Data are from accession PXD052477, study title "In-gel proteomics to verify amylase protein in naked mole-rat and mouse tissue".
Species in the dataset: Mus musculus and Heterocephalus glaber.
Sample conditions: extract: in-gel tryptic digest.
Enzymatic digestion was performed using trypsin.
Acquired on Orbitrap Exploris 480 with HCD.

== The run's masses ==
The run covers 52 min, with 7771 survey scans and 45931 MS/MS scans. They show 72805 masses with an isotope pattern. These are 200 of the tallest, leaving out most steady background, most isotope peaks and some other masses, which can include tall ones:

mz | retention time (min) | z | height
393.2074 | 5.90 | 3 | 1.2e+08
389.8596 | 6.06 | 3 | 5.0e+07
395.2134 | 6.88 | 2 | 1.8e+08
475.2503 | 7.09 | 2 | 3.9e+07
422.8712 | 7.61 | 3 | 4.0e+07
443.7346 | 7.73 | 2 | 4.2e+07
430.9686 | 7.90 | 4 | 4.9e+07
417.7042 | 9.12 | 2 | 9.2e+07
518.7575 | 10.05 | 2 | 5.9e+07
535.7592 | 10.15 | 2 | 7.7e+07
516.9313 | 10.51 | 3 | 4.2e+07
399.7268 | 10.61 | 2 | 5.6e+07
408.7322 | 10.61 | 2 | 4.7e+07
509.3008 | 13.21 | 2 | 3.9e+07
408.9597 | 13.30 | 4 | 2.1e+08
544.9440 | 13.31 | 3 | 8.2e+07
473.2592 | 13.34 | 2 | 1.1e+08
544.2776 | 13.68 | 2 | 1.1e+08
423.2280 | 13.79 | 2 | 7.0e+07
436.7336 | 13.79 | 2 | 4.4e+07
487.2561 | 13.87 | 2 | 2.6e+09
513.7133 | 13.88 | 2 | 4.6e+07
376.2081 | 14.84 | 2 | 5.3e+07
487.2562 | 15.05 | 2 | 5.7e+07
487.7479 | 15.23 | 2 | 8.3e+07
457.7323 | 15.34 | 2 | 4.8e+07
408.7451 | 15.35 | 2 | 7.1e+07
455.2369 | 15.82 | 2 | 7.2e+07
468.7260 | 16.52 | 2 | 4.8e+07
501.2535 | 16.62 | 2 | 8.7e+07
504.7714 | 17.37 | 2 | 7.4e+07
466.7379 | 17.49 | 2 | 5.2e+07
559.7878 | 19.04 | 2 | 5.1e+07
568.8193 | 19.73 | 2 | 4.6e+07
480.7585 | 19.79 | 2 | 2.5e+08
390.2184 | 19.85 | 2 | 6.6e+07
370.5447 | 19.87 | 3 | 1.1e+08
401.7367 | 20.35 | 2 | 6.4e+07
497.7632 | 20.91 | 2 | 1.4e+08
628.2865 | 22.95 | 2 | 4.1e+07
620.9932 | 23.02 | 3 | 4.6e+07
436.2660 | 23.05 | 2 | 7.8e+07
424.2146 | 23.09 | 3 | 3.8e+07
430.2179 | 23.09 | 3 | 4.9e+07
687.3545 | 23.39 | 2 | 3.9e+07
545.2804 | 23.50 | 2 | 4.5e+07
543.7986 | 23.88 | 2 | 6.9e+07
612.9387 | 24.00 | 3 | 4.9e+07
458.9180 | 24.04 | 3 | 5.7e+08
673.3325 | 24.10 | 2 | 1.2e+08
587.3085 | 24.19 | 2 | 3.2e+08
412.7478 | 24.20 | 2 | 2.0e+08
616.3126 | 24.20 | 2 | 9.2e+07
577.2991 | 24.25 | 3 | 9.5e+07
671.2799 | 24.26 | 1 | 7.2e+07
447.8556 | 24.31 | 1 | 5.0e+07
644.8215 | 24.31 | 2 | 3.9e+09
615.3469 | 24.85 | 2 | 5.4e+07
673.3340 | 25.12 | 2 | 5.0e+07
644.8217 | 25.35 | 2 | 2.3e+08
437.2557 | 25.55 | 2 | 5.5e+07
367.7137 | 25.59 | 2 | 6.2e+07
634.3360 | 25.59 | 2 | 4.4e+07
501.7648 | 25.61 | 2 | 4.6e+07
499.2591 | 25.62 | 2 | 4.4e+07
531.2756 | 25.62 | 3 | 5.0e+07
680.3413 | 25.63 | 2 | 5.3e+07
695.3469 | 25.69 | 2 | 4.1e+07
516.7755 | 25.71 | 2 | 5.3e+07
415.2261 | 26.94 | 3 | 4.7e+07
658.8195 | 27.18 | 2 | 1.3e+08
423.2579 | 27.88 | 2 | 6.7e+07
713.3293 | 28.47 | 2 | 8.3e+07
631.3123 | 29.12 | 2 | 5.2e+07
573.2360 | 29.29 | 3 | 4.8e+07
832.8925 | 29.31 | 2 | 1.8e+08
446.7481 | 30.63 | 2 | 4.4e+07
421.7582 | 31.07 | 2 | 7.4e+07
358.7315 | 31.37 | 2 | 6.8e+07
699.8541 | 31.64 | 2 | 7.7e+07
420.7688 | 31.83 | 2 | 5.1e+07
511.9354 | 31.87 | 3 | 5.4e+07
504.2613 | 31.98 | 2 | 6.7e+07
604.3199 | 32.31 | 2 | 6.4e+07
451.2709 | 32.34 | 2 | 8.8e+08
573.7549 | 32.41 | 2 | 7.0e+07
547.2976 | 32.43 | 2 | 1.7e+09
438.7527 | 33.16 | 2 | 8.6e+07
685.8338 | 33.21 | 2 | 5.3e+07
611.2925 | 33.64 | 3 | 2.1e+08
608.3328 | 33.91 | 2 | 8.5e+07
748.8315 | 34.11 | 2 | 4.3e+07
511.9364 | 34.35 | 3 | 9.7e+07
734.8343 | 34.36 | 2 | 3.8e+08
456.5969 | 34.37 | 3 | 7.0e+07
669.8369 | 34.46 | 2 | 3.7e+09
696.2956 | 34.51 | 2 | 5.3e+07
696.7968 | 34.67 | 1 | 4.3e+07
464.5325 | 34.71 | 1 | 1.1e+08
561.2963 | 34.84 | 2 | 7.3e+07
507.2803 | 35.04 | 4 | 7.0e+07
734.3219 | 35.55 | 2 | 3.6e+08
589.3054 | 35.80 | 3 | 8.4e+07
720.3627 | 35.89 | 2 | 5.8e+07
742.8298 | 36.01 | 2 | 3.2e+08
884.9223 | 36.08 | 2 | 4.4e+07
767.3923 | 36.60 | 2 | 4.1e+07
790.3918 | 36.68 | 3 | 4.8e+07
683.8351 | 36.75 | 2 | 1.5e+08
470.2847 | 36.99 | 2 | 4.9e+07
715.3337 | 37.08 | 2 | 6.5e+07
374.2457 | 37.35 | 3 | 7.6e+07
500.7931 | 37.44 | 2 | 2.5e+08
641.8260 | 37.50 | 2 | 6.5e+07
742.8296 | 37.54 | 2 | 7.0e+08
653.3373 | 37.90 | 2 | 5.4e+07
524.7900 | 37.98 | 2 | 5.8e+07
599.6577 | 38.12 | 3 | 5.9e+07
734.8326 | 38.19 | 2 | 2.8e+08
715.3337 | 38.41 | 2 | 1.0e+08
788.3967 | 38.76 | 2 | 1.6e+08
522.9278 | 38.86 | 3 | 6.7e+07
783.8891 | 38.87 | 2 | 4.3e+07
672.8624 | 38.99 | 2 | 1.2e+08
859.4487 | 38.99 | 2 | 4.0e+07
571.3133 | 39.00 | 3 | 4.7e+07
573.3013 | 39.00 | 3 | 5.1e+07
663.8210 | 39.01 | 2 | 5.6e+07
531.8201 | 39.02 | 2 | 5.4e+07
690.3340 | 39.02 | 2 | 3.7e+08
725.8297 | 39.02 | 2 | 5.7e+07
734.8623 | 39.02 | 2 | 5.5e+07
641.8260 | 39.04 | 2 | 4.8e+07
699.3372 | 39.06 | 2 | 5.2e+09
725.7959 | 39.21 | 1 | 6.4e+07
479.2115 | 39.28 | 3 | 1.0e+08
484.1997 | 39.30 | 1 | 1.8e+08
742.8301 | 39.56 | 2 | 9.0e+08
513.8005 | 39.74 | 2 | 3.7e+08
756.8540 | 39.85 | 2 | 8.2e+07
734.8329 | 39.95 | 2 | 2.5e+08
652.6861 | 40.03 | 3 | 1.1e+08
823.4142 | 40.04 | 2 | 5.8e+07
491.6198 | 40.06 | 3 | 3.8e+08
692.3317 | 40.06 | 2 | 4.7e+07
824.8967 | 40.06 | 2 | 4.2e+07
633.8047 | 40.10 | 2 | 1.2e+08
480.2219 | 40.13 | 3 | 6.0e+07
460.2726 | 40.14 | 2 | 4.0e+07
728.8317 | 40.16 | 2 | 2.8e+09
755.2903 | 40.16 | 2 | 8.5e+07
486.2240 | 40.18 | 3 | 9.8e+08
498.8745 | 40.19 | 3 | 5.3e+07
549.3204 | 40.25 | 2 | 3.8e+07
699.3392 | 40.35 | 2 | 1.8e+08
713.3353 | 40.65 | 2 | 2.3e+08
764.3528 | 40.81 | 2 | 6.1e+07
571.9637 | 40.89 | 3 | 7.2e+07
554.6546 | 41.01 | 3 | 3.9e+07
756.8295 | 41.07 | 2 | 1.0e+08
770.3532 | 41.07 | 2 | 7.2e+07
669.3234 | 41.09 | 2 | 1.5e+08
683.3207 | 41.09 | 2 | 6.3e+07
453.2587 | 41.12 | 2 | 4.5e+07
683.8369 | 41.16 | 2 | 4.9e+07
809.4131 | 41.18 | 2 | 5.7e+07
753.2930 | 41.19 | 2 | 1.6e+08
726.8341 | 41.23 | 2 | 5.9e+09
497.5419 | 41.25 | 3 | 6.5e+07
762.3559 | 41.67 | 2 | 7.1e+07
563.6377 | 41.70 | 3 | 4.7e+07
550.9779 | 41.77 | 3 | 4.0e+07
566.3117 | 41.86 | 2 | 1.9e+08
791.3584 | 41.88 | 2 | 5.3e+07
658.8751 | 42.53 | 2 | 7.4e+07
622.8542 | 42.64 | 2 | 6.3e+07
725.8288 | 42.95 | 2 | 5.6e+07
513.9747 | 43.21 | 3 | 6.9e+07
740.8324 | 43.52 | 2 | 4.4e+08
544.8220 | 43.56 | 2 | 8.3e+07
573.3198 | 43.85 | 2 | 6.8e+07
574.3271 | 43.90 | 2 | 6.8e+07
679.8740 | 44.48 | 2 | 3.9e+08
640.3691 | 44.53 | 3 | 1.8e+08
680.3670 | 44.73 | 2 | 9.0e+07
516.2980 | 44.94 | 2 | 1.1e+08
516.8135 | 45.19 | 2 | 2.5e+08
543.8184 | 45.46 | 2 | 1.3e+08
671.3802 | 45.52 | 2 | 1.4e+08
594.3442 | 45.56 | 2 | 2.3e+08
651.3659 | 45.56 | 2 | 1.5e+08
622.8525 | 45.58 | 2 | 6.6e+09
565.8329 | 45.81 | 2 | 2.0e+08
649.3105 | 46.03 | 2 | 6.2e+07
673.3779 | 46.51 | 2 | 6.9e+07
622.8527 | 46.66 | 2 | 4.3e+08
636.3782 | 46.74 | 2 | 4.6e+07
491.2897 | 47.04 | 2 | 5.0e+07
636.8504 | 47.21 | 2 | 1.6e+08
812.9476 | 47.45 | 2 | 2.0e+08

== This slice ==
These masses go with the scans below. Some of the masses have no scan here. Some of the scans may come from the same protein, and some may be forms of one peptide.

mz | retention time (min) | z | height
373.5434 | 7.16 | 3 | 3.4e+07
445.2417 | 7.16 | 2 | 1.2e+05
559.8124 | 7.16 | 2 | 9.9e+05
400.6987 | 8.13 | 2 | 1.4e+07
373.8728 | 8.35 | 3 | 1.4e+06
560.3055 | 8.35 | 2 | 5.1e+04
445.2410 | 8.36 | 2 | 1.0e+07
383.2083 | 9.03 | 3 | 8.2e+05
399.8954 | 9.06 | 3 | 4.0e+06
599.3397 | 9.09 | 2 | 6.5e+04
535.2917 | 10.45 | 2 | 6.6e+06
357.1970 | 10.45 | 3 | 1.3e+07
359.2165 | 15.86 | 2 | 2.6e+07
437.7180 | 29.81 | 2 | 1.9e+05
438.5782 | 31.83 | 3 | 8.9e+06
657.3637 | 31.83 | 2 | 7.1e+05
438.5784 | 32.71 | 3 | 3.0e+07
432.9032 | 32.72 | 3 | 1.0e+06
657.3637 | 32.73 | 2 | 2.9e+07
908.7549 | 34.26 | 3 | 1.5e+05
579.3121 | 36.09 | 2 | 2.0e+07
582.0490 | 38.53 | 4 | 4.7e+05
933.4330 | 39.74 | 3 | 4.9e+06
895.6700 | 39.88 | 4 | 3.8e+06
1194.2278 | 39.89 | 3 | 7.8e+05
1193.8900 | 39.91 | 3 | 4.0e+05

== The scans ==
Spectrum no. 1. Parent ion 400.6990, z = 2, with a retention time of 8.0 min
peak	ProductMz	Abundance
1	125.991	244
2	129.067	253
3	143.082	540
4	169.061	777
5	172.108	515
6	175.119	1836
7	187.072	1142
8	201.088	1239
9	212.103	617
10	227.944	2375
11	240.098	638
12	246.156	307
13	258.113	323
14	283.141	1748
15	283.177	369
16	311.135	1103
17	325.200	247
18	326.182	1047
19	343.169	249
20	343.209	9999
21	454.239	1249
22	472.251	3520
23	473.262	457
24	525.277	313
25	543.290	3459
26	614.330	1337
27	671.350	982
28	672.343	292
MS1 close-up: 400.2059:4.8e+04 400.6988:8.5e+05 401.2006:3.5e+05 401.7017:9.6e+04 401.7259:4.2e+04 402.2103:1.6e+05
Peaks accounted for: y1 +R (175.12), y2 +A (246.16), y3 +P (343.21), y4 +E (472.25), y5 +A (543.29), y6 +A (614.33), y7 +G (671.35), b2 +EG (187.07), y3-18 (325.20), y3-17 (326.18), y4-18 (454.24), y5-18 (525.28), b2-18 (169.06), b3-18 (240.10), b4-18 (311.14), int. GA (129.07), int. AA (143.08), int. AE (201.09)
Hits: {"EGAAEPAR": 0.99}
Protein: Polymerase I and transcript release factor (Cavin1, A0AAX6PT09, Heterocephalus glaber)

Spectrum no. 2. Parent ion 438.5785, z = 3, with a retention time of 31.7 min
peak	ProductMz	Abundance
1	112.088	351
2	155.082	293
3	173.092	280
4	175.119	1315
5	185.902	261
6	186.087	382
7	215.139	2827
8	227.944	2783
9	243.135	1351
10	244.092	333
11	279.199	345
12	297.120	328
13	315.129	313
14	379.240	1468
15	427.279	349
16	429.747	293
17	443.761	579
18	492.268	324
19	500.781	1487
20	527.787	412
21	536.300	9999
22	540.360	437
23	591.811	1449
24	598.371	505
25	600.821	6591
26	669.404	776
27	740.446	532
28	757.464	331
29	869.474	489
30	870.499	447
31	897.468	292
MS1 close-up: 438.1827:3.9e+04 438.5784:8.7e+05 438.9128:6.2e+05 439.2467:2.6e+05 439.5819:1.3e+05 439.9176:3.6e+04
Peaks accounted for: y1 +R (175.12), y4^2 +LLR (279.20), y6 +AE (757.46), y6^2 (379.24), y7^2 +E (443.76), y8^2 +N (500.78), y9^2 +A (536.30), y10^2 +E (600.82), b2 +LE (243.14), y3-17 (427.28), y4-17 (540.36), y5-17 (669.40), y6-17 (740.45), y7-17 (869.47), y8-17^2 (492.27), y9-17^2 (527.79), y10-18^2 (591.81), a2 (215.14), int. AN (186.09), int. NE (244.09), int. EAN-18 (297.12), int. EAN (315.13), imm. R-17 (112.09)
Hits: {"LEANEAELLRR": 0.99}
Protein: Polymerase I and transcript release factor (Cavin1, A0AAX6PT09, Heterocephalus glaber)

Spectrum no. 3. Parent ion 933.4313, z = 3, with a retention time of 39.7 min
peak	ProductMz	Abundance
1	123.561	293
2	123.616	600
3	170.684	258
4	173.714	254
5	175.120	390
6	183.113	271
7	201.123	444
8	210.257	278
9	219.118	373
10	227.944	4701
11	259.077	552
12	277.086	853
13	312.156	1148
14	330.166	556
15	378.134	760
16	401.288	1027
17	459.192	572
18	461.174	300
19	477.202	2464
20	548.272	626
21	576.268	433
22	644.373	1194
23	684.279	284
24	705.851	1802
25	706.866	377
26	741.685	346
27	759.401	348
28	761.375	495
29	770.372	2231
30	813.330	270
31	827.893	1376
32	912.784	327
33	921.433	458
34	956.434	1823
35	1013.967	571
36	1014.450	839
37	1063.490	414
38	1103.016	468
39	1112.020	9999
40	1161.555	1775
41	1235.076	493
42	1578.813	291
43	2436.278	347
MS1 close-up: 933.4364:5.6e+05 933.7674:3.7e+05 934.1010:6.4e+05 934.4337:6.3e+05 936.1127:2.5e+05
Peaks accounted for: y1 +R (175.12), y3 +LL (401.29), y6 +AGD (644.37), y7 +D (759.40), y13^2 (705.85), y14^2 +E (770.37), y15^2 +D (827.89), y18^2 +AAD (956.43), y19^2 +D (1013.97), y20^2 +V (1063.49), y21^2 +P (1112.02), y22^2 +V (1161.56), y23^2 +M(+15.99) (1235.08), b2 +VT (201.12), b3 +E (330.17), b4 +M(+15.99) (477.20), b5 +V (576.27), y14-18^2 (761.38), y21-18^2 (1103.02), b2-18 (183.11), b3-18 (312.16), b4-18 (459.19), a5 (548.27), int. EM(+15.99)-18 (259.08), int. EM(+15.99) (277.09), int. TEM(+15.99) (378.13)
Hits: {"VTEM(+15.99)VPVDAADDEPGPERDDAGDLLR": 0.99}
Protein: Polymerase I and transcript release factor (Cavin1, A0AAX6PT09, Heterocephalus glaber)

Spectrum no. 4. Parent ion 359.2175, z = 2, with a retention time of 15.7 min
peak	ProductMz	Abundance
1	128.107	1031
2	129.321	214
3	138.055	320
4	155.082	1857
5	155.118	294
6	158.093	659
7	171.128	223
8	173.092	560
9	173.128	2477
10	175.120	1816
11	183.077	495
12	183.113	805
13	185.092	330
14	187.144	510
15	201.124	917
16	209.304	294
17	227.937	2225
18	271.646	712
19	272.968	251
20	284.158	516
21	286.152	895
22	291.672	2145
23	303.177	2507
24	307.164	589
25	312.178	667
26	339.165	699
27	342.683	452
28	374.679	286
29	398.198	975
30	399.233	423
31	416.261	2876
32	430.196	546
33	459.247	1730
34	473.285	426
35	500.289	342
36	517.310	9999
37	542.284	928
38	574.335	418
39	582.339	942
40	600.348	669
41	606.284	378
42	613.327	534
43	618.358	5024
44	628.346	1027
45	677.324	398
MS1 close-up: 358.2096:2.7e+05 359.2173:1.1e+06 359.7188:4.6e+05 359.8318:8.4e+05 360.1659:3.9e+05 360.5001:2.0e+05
Peaks accounted for: y1 +R (175.12), y3 +GA (303.18), y4 +L (416.26), y5 +T (517.31), y6 +T (618.36), b2 +VT (201.12), y1-17 (158.09), y3-17 (286.15), y4-17 (399.23), y5-17 (500.29), y6-18 (600.35), b2-18 (183.11), b3-18 (284.16), a2 (173.13)
Hits: {"VTTLGAR": 0.98}
Protein: Polymerase I and transcript release factor (Cavin1, A0AAX6PT09, Heterocephalus glaber)

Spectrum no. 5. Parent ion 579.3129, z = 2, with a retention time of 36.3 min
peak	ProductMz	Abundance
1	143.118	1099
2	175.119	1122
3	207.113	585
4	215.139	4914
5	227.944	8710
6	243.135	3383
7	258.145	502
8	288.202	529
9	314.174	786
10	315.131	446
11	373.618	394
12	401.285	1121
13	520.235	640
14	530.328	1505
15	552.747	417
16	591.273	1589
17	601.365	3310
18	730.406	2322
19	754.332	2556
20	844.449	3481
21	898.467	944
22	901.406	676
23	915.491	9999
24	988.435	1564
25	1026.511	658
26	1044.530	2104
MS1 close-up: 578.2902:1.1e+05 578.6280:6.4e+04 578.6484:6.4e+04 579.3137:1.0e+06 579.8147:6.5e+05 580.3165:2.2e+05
Relative to scan 2, the neutral mass is about 156.10 Da lighter. Recurring here: scan 2's b2 and y1. Moved by the same mass: scan 2's y6 to 601.37 (y5 here).
Peaks accounted for: y1 +R (175.12), y2 +L (288.20), y3 +L (401.29), y4 +E (530.33), y5 +A (601.37), y6 +E (730.41), y7 +N (844.45), y8 +A (915.49), y9 +E (1044.53), b2 +LE (243.14), b3 +A (314.17), y8-17 (898.47), y9-18 (1026.51), a2 (215.14), int. EAN (315.13)
Hits: {"LEANEAELLR": 0.99}
Protein: Polymerase I and transcript release factor (Cavin1, A0AAX6PT09, Heterocephalus glaber)

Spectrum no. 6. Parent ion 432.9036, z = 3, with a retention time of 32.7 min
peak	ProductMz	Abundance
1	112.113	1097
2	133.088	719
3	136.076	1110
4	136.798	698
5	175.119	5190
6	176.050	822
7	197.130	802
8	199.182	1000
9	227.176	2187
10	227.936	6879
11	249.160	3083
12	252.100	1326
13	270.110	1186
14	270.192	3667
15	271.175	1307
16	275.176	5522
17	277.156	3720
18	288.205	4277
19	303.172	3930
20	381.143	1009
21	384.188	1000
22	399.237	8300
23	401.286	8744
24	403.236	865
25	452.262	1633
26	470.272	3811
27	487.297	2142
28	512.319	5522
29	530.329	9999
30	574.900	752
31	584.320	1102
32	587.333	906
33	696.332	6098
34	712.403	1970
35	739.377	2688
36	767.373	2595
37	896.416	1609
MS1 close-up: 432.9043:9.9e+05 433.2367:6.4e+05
Compared with scan 5, this peptide measures about 139.08 Da heavier. Recurring here: that scan's y1, y2, y3 and y4.
Peaks accounted for: y1 +R (175.12), y2 +L (288.21), y3 +L (401.29), y4 +E (530.33), b2 +RL (270.19), b3 +E (399.24), b4 +A (470.27), b6 +N(-17.03)E (696.33), b7 +A (767.37), b7^2 (384.19), b8 +E (896.42), y2-17 (271.18), y4-18 (512.32), y6-18 (712.40), b4-18 (452.26), a7 (739.38), int. LL-28 (199.18), int. LL (227.18)
Hits: {"RLEAN(-17.03)EAELLR": 0.75}
Protein: Polymerase I and transcript release factor (Cavin1, A0AAX6PT09, Heterocephalus glaber), if the peptide is right

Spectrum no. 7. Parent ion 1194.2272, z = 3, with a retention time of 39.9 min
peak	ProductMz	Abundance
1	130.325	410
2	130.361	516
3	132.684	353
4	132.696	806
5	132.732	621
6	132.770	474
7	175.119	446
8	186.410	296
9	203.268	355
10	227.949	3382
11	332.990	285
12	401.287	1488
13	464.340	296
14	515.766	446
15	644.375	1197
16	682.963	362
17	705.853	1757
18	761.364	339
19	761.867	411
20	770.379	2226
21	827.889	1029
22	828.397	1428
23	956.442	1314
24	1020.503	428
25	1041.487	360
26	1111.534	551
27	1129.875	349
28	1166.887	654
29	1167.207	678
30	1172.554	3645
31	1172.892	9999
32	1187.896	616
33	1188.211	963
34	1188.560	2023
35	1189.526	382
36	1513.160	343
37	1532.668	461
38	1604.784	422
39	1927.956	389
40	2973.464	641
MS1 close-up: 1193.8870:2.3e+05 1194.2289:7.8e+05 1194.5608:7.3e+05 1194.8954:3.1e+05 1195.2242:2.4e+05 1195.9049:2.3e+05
Peaks accounted for: y1 +R (175.12), y3 +LL (401.29), y6 +AGD (644.38), y9^2 +RDD (515.77), y13^2 (705.85), y14^2 +E (770.38), y15^2 +D (827.89), y18^2 +AAD (956.44), b11 (1111.53), b30^2 (1532.67), y14-18^2 (761.36), y14-17^2 (761.87), b16-64 (1604.78), prec-64^3 (1172.55), prec-18^3 (1187.90), prec-17^3 (1188.21), y15^2+i (828.40), prec-64^3+i (1172.89)
Hits: {"EGAAEPARVTEM(+15.99)VPVDAADDEPGPERDDAGDLLR picked at isotope +1": 0.90}
Protein: Polymerase I and transcript release factor (Cavin1, A0AAX6PT09, Heterocephalus glaber)

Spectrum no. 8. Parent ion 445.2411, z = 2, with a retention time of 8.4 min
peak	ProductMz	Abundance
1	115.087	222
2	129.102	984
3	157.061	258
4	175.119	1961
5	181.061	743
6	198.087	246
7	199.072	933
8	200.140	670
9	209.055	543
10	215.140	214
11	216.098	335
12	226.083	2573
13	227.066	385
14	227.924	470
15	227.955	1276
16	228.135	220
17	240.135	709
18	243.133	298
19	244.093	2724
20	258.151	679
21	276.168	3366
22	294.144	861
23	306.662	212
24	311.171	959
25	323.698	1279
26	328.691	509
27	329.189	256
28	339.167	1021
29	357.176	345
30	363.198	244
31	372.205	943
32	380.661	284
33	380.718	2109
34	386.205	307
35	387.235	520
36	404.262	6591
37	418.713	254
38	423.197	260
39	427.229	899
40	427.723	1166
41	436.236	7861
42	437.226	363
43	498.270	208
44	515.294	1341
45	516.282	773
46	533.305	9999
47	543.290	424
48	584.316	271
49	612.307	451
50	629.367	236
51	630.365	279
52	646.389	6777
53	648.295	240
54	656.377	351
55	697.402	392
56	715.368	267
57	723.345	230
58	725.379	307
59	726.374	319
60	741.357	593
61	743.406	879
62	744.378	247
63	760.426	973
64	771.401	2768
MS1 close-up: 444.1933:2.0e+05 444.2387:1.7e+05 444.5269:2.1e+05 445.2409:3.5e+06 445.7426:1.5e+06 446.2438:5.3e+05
Peaks accounted for: y1 +R (175.12), y2 +T (276.17), y3 +K (404.26), y4 +E (533.31), y5 +L (646.39), y5^2 (323.70), y6 +N (760.43), y6^2 (380.72), b2 +EN (244.09), b3 +L (357.18), b6 +EKT (715.37), y3-17 (387.24), y4-18 (515.29), y4-17 (516.28), y5-17 (629.37), y6-17 (743.41), y6-17^2 (372.21), b2-18 (226.08), b2-17 (227.07), b3-18 (339.17), a2 (216.10), prec-18^2 (436.24), int. NL-28 (200.14), int. LE-28 (215.14), int. NL (228.14), int. LE (243.13)
Hits: {"ENLEKTR": 0.95}
Protein: Polymerase I and transcript release factor (Cavin1, A0AAX6PT09, Heterocephalus glaber)

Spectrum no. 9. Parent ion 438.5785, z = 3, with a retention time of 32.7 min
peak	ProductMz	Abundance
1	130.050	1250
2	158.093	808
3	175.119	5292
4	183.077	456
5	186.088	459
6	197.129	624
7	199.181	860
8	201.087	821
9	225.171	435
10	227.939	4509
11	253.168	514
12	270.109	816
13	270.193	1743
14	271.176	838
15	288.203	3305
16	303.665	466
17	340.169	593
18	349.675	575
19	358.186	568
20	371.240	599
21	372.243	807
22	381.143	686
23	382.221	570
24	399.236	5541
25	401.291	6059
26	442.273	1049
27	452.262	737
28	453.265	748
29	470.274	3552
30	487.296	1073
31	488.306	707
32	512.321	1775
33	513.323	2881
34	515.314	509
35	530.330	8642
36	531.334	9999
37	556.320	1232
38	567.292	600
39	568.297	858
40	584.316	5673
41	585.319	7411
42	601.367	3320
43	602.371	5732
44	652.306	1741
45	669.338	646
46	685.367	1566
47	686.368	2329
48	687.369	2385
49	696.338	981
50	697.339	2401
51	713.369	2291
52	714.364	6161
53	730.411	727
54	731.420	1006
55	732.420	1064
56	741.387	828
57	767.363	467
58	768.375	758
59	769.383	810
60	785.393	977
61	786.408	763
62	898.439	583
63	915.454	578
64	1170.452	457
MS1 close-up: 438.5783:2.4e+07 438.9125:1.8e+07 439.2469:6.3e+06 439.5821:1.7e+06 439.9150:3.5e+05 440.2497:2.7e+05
Against scan 5, the neutral mass is about 156.10 Da heavier. The peaks in common include that scan's y1, y2, y3, y4, y5 and y6. Shifted by that mass: scan 5's b2 to 399.24 (b3 here), b3 to 470.27 (b4 here).
Peaks accounted for: y1 +R (175.12), y2 +L (288.20), y3 +L (401.29), y4 +E (530.33), y5 +A (601.37), y6 +E (730.41), b2 +RL (270.19), b3 +E (399.24), b4 +A (470.27), b5 +N (584.32), y1-17 (158.09), y2-17 (271.18), y4-18 (512.32), b2-17 (253.17), b4-18 (452.26), b5-17 (567.29), b6-17 (696.34), b7-17 (767.36), a3 (371.24), a5 (556.32), int. EA-18 (183.08), int. AN (186.09), int. EA (201.09)
Hits: {"RLEANEAELLR": 0.99}
Protein: Polymerase I and transcript release factor (Cavin1, A0AAX6PT09, Heterocephalus glaber)

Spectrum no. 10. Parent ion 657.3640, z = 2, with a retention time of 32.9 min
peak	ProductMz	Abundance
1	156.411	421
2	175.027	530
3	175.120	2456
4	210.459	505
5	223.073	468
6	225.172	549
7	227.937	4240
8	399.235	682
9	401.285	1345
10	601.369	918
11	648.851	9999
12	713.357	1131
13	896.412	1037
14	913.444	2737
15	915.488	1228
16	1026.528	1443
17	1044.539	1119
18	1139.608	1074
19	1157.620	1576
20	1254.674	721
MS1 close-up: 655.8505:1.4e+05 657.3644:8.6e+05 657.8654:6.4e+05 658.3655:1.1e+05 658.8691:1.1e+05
The same neutral mass as scan 9, at another charge and at about the same time. Recurring here: scan 9's b3, y1, y3 and y5.
Peaks accounted for: y1 +R (175.12), y3 +LL (401.29), y5 +AE (601.37), y8 +ANE (915.49), y9 +E (1044.54), y10 +L (1157.62), b3 +RLE (399.24), b6 +ANE (713.36), b8 +AE (913.44), b9 +L (1026.53), b10 +L (1139.61), b8-17 (896.41), prec-17^2 (648.85)
Hits: {"RLEANEAELLR": 0.99}
Protein: Polymerase I and transcript release factor (Cavin1, A0AAX6PT09, Heterocephalus glaber)

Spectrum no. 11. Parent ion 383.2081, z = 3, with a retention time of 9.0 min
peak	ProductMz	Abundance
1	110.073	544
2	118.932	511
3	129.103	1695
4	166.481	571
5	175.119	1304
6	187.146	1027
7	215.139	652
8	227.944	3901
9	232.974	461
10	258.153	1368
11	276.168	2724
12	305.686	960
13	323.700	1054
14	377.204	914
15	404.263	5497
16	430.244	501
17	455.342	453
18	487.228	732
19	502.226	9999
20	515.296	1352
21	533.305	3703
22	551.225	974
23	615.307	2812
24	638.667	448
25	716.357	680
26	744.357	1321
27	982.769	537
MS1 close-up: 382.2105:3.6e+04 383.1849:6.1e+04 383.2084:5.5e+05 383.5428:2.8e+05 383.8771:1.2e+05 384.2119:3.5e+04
Against scan 8, this peptide measures about 258.13 Da heavier. Shared peaks include scan 8's y1, y2, y3, y4 and y5^2. Moved by the same mass: that scan's b2 to 502.23 (b4 here), b3 to 615.31 (b5 here).
Peaks accounted for: y1 +R (175.12), y2 +T (276.17), y3 +K (404.26), y4 +E (533.31), y5^2 +L (323.70), b2 +TR (258.15), b4 +EN(+0.98) (502.23), b5 +L (615.31), b6 +E (744.36), y4-18 (515.30), a6 (716.36), prec-18^3 (377.20)
Hits: {"TREN(+0.98)LEKTR": 0.98}
Protein: Polymerase I and transcript release factor (Cavin1, A0AAX6PT09, Heterocephalus glaber)

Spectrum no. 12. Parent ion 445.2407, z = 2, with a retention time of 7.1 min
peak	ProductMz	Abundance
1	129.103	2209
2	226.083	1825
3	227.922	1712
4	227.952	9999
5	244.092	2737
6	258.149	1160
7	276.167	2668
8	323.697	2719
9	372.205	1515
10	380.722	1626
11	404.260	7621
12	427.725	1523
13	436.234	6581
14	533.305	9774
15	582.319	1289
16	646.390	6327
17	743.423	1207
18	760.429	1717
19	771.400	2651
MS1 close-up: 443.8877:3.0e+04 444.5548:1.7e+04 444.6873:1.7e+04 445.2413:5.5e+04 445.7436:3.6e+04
The same precursor as scan 8. Recurring here: scan 8's b2, y2, y3, y4, y5, y5^2, y6 and y6^2.
Peaks accounted for: y2 +TR (276.17), y3 +K (404.26), y4 +E (533.31), y5 +L (646.39), y5^2 (323.70), y6 +N (760.43), y6^2 (380.72), b2 +EN (244.09), y4-18^2 (258.15), y6-17^2 (372.21), b2-18 (226.08), prec-18^2 (436.23)
Hits: {"ENLEKTR": 0.95}
Protein: Polymerase I and transcript release factor (Cavin1, A0AAX6PT09, Heterocephalus glaber)

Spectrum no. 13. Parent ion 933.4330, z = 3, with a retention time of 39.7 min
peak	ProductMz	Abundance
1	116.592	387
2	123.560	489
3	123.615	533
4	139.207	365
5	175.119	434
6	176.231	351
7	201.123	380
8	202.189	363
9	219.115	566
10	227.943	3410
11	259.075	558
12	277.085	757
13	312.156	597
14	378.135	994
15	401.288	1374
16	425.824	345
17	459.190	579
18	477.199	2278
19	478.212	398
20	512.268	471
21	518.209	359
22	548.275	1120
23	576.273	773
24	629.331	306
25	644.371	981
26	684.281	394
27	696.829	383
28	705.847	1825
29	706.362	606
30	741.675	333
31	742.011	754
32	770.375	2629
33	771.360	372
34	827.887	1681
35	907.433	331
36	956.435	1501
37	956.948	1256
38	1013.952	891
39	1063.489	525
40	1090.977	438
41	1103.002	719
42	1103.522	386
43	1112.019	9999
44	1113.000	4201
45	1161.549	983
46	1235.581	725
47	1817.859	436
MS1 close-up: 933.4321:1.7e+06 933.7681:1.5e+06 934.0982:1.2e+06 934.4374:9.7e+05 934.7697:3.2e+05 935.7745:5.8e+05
Same precursor as scan 3 and at about the same time. The peaks in common include that scan's y13^2, y14^2, y15^2, y18^2, y19^2, y20^2, y21^2 and y22^2.
Peaks accounted for: y1 +R (175.12), y3 +LL (401.29), y6 +AGD (644.37), y13^2 (705.85), y14^2 +E (770.38), y15^2 +D (827.89), y18^2 +AAD (956.44), y19^2 +D (1013.95), y20^2 +V (1063.49), y21^2 +P (1112.02), y22^2 +V (1161.55), b2 +VT (201.12), b4 +EM(+15.99) (477.20), b5 +V (576.27), y21-18^2 (1103.00), b3-18 (312.16), b4-18 (459.19), b5-64 (512.27), a5 (548.28), int. EM(+15.99)-18 (259.08), int. EM(+15.99) (277.09), int. TEM(+15.99) (378.14)
Hits: {"VTEM(+15.99)VPVDAADDEPGPERDDAGDLLR": 0.90}
Protein: Polymerase I and transcript release factor (Cavin1, A0AAX6PT09, Heterocephalus glaber)

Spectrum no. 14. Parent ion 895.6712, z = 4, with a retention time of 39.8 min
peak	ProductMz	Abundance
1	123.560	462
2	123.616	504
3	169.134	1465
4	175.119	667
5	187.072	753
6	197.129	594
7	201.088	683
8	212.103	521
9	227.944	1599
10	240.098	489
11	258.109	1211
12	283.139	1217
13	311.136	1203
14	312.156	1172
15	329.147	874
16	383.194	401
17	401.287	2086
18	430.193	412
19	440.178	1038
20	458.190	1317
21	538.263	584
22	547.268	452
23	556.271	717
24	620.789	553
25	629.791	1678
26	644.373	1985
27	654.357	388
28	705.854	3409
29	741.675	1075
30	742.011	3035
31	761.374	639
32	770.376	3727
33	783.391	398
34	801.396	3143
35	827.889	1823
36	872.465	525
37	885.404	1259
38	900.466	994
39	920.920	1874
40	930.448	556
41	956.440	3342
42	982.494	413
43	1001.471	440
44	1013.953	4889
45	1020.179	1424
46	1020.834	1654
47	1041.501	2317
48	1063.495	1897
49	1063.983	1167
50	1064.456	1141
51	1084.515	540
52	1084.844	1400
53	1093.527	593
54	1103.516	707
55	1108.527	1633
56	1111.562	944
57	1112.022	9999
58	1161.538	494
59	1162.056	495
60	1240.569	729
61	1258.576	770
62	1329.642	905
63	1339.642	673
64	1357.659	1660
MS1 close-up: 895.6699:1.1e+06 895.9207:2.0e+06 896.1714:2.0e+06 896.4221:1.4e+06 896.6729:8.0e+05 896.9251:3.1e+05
Relative to scan 13, this peptide measures about 781.38 Da heavier. The peaks in common include scan 13's y13^2, y14^2, y15^2, y18^2, y19^2, y20^2, y21^2 and y22^2. Moved by the same mass: that scan's b2 to 982.49 (b10 here), b4 to 1258.58 (b12 here), b5 to 1357.66 (b13 here).
Peaks accounted for: y1 +R (175.12), y3 +LL (401.29), y6 +AGD (644.37), y13^2 (705.85), y14^2 +E (770.38), y15^2 +D (827.89), y16^2 +D (885.40), y17^2 +A (920.92), y18^2 +A (956.44), y19^2 +D (1013.95), y20^2 +V (1063.50), y21^2 +P (1112.02), y21^3 (741.68), y22^2 +V (1161.54), y29^3 (1041.50), y30^3 +E (1084.52), b2 +EG (187.07), b3 +A (258.11), b4 +A (329.15), b5 +E (458.19), b10 (982.49), b11^2 +E (556.27), b12 +M(+15.99) (1258.58), b12^2 (629.79), b13 +V (1357.66), y14-18^2 (761.37), b3-18 (240.10), b4-18 (311.14), b5-18 (440.18), b11-18 (1093.53), b11-18^2 (547.27), b12-18 (1240.57), b12-18^2 (620.79), b13-18 (1339.64), a5 (430.19), a13 (1329.64), int. VP-28 (169.13), int. VP (197.13), int. AE (201.09), int. PVD (312.16), int. PVDA (383.19), int. PARVTE (654.36), y30^3+i (1084.84)
Hits: {"EGAAEPARVTEM(+15.99)VPVDAADDEPGPERDDAGDLLR": 0.99}
Protein: Polymerase I and transcript release factor (Cavin1, A0AAX6PT09, Heterocephalus glaber)

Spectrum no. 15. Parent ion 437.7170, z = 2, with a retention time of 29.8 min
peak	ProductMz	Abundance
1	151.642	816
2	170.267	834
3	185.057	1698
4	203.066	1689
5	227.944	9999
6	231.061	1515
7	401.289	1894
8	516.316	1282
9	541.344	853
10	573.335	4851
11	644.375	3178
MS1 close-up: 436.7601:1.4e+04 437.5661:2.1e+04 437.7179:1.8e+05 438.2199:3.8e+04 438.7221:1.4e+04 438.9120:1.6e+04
Peaks accounted for: y3 +LLR (401.29), y4 +D (516.32), y5 +G (573.34), y6 +A (644.38), b2 +DD (231.06), a2 (203.07)
Hits: {"DDAGDLLR": 0.99}
Protein: Polymerase I and transcript release factor (Cavin1, A0AAX6PT09, Heterocephalus glaber)

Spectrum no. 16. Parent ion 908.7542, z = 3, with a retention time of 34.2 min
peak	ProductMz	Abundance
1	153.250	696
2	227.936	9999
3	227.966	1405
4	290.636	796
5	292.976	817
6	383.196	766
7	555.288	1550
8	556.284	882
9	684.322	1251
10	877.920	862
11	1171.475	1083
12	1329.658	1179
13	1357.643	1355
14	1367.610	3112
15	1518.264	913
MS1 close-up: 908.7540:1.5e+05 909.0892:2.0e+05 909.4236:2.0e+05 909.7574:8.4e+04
Peaks accounted for: y5 (555.29), y6 +E (684.32), y11 (1171.48), y13 +PV (1367.61), b13 (1357.64)
Hits: {"EGAAEPARVTEM(+15.99)VPVDAADDEPGPER": 0.60}
Protein: Polymerase I and transcript release factor (Cavin1, A0AAX6PT09, Heterocephalus glaber), if the peptide is right

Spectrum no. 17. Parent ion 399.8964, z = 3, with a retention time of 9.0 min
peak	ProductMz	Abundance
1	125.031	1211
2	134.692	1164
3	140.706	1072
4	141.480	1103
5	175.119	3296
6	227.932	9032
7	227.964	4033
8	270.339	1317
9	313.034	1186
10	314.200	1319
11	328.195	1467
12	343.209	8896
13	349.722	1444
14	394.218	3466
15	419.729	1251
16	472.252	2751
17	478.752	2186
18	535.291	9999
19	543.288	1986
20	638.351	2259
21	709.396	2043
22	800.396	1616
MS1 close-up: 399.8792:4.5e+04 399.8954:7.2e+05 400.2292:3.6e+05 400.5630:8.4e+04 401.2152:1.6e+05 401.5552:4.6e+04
Relative to scan 1, the neutral mass is about 397.28 Da heavier. Shared peaks include scan 1's y1, y3, y4 and y5.
Peaks accounted for: y1 +R (175.12), y3 +PA (343.21), y4 +E (472.25), y5 +A (543.29), y8 +EGA (800.40), y9^2 +R (478.75), y10^2 +I (535.29), b6^2 (328.20), b6-17 (638.35), b7-17 (709.40), b8-17^2 (419.73), prec-17^3 (394.22)
Hits: {"KIREGAAEPAR": 0.99}
Protein: Polymerase I and transcript release factor (Cavin1, A0AAX6PT09, Heterocephalus glaber)

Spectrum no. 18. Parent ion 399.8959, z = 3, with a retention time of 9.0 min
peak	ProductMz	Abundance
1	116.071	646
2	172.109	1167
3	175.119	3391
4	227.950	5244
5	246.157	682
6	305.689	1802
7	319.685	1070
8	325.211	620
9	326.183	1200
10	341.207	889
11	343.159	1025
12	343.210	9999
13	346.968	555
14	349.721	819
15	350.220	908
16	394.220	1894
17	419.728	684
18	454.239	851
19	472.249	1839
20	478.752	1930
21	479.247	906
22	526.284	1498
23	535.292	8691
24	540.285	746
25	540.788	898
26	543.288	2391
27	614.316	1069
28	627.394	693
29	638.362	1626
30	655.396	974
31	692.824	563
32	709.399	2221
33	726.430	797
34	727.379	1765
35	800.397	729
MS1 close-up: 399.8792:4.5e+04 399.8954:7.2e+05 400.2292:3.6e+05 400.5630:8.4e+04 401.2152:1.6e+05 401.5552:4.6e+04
Same precursor as scan 17 and at about the same time. The peaks in common include that scan's y1, y3, y4, y5, y8, y9^2 and y10^2.
Peaks accounted for: y1 +R (175.12), y2 +A (246.16), y3 +P (343.21), y3^2 (172.11), y4 +E (472.25), y5 +A (543.29), y6 +A (614.32), y8 +EG (800.40), y9^2 +R (478.75), y10^2 +I (535.29), b6 (655.40), b7 +A (726.43), y3-17 (326.18), y4-18 (454.24), y10-18^2 (526.28), b6-17 (638.36), b6-17^2 (319.69), b7-17 (709.40), b8-17^2 (419.73), a6 (627.39), prec-17^3 (394.22)
Hits: {"KIREGAAEPAR": 0.99}
Protein: Polymerase I and transcript release factor (Cavin1, A0AAX6PT09, Heterocephalus glaber)

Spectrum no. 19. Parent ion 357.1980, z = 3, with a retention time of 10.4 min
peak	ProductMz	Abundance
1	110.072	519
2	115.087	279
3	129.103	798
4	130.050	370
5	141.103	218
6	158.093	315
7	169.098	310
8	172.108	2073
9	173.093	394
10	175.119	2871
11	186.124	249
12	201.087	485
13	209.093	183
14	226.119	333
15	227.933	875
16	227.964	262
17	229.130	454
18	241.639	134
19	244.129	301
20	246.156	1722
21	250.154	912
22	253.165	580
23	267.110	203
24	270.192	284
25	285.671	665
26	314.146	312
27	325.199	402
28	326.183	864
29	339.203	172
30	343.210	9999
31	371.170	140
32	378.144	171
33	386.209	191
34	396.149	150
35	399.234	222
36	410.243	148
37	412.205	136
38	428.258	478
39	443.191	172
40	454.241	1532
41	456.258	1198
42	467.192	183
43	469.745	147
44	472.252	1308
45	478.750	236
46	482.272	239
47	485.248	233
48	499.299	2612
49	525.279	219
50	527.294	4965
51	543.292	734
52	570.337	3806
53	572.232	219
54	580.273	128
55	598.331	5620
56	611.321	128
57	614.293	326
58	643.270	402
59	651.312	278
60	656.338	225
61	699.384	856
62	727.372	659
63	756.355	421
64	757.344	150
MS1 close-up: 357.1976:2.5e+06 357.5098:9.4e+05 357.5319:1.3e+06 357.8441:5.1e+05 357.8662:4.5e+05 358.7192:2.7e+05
Against scan 18, the neutral mass is about 128.09 Da lighter. Recurring here: scan 18's y1, y2, y3, y3^2, y4, y5 and y9^2. Moved by the same mass: scan 18's b6 to 527.29 (b5 here), b7 to 598.33 (b6 here).
Peaks accounted for: y1 +R (175.12), y2 +A (246.16), y3 +P (343.21), y3^2 (172.11), y4 +E (472.25), y5 +A (543.29), y9^2 (478.75), b2 +IR (270.19), b3 +E (399.23), b4 +G (456.26), b5 +A (527.29), b6 +A (598.33), b7 +E (727.37), y1-17 (158.09), y2-17 (229.13), y3-18 (325.20), y3-17 (326.18), y4-18 (454.24), y5-18 (525.28), y9-18^2 (469.75), b2-17 (253.17), a5 (499.30), a6 (570.34), a7 (699.38), int. PA-28 (141.10), int. PA (169.10), int. AE-28 (173.09), int. AE (201.09)
Hits: {"IREGAAEPAR": 0.99}
Protein: Polymerase I and transcript release factor (Cavin1, A0AAX6PT09, Heterocephalus glaber)

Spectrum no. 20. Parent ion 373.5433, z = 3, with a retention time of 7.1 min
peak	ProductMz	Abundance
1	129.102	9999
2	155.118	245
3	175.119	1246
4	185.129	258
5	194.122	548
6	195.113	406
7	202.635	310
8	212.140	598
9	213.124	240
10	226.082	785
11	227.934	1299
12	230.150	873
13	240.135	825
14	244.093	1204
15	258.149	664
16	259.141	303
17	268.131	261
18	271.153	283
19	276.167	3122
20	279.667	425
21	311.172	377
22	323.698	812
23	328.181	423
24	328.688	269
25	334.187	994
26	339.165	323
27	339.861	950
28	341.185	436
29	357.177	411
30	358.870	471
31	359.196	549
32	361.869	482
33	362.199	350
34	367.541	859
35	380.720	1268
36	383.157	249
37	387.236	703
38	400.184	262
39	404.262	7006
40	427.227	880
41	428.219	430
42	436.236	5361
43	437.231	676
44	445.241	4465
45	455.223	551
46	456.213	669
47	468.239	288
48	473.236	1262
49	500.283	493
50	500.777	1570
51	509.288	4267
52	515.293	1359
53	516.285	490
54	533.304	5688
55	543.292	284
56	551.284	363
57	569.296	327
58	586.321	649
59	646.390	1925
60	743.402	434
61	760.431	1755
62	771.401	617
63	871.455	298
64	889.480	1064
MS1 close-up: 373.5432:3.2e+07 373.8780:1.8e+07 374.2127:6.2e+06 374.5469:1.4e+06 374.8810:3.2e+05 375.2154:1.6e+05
Compared with scan 8, this peptide measures about 229.14 Da heavier. The peaks in common include that scan's y1, y2, y3, y4, y5, y5^2, y6 and y6^2. Shifted by that mass: that scan's b2 to 473.24 (b4 here), b3 to 586.32 (b5 here).
Peaks accounted for: y1 +R (175.12), y2 +T (276.17), y3 +K (404.26), y3^2 (202.64), y4 +E (533.30), y5 +L (646.39), y5^2 (323.70), y6 +N (760.43), y6^2 (380.72), y7 +E (889.48), y7^2 (445.24), y8^2 +K (509.29), y8^3 (339.86), b2 +TK (230.15), b3 +E (359.20), b4 +N (473.24), b5 +L (586.32), y2-17 (259.14), y3-17 (387.24), y3-17^2 (194.12), y4-18 (515.29), y4-18^2 (258.15), y6-17 (743.40), y7-18^2 (436.24), y8-18^2 (500.28), y8-17^2 (500.78), b2-18 (212.14), b2-17 (213.12), b3-18 (341.19), b4-18 (455.22), b4-17 (456.21), b5-17 (569.30), prec-18^3 (367.54), int. EN-18 (226.08), int. EN (244.09), int. ENL-18 (339.17), int. ENL (357.18)
Hits: {"TKENLEKTR": 0.99}
Protein: Polymerase I and transcript release factor (Cavin1, A0AAX6PT09, Heterocephalus glaber)

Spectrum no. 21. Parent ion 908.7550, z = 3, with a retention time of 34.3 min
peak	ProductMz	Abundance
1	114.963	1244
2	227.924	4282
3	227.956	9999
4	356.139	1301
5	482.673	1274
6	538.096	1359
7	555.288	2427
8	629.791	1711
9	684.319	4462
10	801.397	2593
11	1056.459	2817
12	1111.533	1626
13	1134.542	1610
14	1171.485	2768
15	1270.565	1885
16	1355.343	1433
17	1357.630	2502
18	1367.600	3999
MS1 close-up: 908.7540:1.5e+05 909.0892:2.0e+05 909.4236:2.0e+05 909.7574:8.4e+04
Peaks accounted for: y5 (555.29), y6 +E (684.32), y10 (1056.46), y11 +D (1171.49), y12 +V (1270.57), y13 +P (1367.60), b11 (1111.53), b12^2 +M(+15.99) (629.79), b13 +V (1357.63)
Hits: {"EGAAEPARVTEM(+15.99)VPVDAADDEPGPER": 0.90}
Protein: Polymerase I and transcript release factor (Cavin1, A0AAX6PT09, Heterocephalus glaber)

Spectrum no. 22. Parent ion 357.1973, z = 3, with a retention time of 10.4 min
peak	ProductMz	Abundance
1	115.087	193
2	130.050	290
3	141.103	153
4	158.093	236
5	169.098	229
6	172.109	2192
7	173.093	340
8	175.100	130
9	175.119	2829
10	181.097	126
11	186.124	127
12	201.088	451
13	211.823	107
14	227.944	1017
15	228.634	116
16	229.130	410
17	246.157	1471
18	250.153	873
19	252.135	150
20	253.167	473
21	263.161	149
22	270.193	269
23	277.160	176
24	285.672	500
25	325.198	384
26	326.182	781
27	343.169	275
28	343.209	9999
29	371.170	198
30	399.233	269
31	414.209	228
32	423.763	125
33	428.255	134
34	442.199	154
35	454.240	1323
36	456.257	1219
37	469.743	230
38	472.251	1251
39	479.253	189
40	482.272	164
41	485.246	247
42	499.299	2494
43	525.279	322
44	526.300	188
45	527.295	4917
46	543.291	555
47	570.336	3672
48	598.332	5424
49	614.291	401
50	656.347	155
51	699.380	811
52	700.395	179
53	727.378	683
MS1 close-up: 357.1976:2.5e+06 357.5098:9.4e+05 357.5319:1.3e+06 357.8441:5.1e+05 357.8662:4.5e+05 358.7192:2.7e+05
Same precursor as scan 19 and at about the same time. Recurring here: scan 19's b6, b7, y1, y2, y3, y3^2, y4 and y5.
Peaks accounted for: y1 +R (175.12), y2 +A (246.16), y3 +P (343.21), y3^2 (172.11), y4 +E (472.25), y5 +A (543.29), b2 +IR (270.19), b3 +E (399.23), b4 +G (456.26), b4^2 (228.63), b5 +A (527.30), b6 +A (598.33), b7 +E (727.38), y1-17 (158.09), y2-17 (229.13), y3-18 (325.20), y3-17 (326.18), y4-18 (454.24), y5-18 (525.28), y9-18^2 (469.74), b2-17 (253.17), a5 (499.30), a6 (570.34), a7 (699.38), int. PA-28 (141.10), int. PA (169.10), int. AE-28 (173.09), int. AE (201.09), int. REGA (414.21)
Hits: {"IREGAAEPAR": 0.99}
Protein: Polymerase I and transcript release factor (Cavin1, A0AAX6PT09, Heterocephalus glaber)

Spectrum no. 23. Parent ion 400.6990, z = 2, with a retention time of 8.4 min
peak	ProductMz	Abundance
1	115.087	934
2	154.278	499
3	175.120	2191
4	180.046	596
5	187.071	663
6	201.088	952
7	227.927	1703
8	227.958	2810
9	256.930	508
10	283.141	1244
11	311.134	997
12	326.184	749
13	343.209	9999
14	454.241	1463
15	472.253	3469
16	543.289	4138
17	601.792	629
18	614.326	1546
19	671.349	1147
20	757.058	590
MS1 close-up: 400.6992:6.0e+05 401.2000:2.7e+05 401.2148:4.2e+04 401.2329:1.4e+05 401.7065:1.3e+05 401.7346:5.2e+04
The same precursor as scan 1 and at about the same time. The peaks in common include scan 1's b2, y1, y3, y4, y5, y6 and y7.
Peaks accounted for: y1 +R (175.12), y3 +PA (343.21), y4 +E (472.25), y5 +A (543.29), y6 +A (614.33), y7 +G (671.35), b2 +EG (187.07), y3-17 (326.18), y4-18 (454.24), b4-18 (311.13), int. AE (201.09)
Hits: {"EGAAEPAR": 0.99}
Protein: Polymerase I and transcript release factor (Cavin1, A0AAX6PT09, Heterocephalus glaber)

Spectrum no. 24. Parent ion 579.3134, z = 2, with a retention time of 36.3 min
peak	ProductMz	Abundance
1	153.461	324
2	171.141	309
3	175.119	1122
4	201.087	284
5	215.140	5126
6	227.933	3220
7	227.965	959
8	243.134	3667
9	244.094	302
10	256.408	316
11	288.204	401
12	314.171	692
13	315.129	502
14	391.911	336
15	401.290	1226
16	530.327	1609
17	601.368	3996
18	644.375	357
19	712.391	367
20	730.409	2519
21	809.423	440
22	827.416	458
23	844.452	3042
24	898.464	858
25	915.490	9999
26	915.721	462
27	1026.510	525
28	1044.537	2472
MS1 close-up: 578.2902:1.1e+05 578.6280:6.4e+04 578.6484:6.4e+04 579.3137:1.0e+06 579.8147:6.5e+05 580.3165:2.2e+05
The same precursor as scan 5 and at about the same time. The peaks in common include scan 5's y2, y3, y4, y5, y6, y7, y8 and y9.
Peaks accounted for: y1 +R (175.12), y2 +L (288.20), y3 +L (401.29), y4 +E (530.33), y5 +A (601.37), y6 +E (730.41), y7 +N (844.45), y8 +A (915.49), y9 +E (1044.54), b2 +LE (243.13), b3 +A (314.17), y6-18 (712.39), y7-17 (827.42), y8-17 (898.46), y9-18 (1026.51), a2 (215.14), int. EA (201.09), int. NE (244.09), int. EAN (315.13)
Hits: {"LEANEAELLR": 0.99}
Protein: Polymerase I and transcript release factor (Cavin1, A0AAX6PT09, Heterocephalus glaber)

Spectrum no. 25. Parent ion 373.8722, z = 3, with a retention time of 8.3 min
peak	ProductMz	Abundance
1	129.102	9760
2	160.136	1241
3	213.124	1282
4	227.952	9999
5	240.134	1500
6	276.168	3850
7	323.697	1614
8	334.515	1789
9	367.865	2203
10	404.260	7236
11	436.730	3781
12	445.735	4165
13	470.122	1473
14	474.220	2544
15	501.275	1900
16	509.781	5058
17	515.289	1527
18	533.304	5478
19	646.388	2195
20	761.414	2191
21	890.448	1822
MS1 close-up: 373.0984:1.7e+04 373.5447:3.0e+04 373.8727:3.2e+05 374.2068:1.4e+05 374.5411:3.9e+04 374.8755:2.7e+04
Compared with scan 20, this peptide measures about 0.99 Da heavier. Shared peaks include scan 20's y2, y3, y4, y5 and y5^2. Shifted by that mass, divided by the ion's charge: scan 20's b4 to 474.22, y6 to 761.41, y7 to 890.45, y7^2 to 445.74, y8^2 to 509.78.
Peaks accounted for: y2 +TR (276.17), y3 +K (404.26), y4 +E (533.30), y5 +L (646.39), y5^2 (323.70), y6 +N(+0.98) (761.41), y7 +E (890.45), y7^2 (445.74), y8^2 +K (509.78), b4 (474.22), y4-18 (515.29), y7-18^2 (436.73), b2-17 (213.12), prec-18^3 (367.87)
Hits: {"TKEN(+0.98)LEKTR": 0.99}
Protein: Polymerase I and transcript release factor (Cavin1, A0AAX6PT09, Heterocephalus glaber)

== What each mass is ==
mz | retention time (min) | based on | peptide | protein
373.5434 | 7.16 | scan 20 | TKENLEKTR | Cavin1
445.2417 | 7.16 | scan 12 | ENLEKTR | Cavin1
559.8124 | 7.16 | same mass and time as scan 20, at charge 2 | TKENLEKTR | Cavin1
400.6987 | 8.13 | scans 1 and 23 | EGAAEPAR | Cavin1
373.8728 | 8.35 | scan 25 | TKEN(+0.98)LEKTR | Cavin1
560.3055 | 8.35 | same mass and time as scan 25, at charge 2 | TKEN(+0.98)LEKTR | Cavin1
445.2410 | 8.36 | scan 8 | ENLEKTR | Cavin1
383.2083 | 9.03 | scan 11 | TREN(+0.98)LEKTR | Cavin1
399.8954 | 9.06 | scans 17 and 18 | KIREGAAEPAR | Cavin1
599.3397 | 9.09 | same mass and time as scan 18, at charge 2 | KIREGAAEPAR | Cavin1
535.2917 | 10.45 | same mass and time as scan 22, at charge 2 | IREGAAEPAR | Cavin1
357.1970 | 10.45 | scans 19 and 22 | IREGAAEPAR | Cavin1
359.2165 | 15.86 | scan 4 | VTTLGAR | Cavin1
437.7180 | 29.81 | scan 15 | DDAGDLLR | Cavin1
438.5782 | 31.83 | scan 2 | LEANEAELLRR | Cavin1
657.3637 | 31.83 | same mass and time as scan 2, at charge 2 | LEANEAELLRR | Cavin1
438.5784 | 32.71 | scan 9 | RLEANEAELLR | Cavin1
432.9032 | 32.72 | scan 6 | RLEAN(-17.03)EAELLR (uncertain) | Cavin1, if the peptide is right
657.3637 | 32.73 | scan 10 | RLEANEAELLR | Cavin1
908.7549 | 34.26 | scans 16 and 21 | EGAAEPARVTEM(+15.99)VPVDAADDEPGPER | Cavin1
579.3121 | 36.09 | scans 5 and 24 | LEANEAELLR | Cavin1
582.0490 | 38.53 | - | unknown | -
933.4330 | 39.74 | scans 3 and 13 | VTEM(+15.99)VPVDAADDEPGPERDDAGDLLR | Cavin1
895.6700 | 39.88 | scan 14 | EGAAEPARVTEM(+15.99)VPVDAADDEPGPERDDAGDLLR | Cavin1
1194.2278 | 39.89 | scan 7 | EGAAEPARVTEM(+15.99)VPVDAADDEPGPERDDAGDLLR picked at isotope +1 | Cavin1
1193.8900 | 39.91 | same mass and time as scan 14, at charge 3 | EGAAEPARVTEM(+15.99)VPVDAADDEPGPERDDAGDLLR | Cavin1

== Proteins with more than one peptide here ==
- Scans 1, 2, 3, 4, 5, 7, 8, 9, 10, 11, 12, 13, 14, 15, 17, 18, 19, 20, 21, 22, 23, 24 and 25: 14 peptides of Polymerase I and transcript release factor (Cavin1, A0AAX6PT09, Heterocephalus glaber). These scans cover residues 138-149, 249-257, 260-268, 275-281 and 328-364 of its 391 residues. Scans 6 and 16 may belong here too.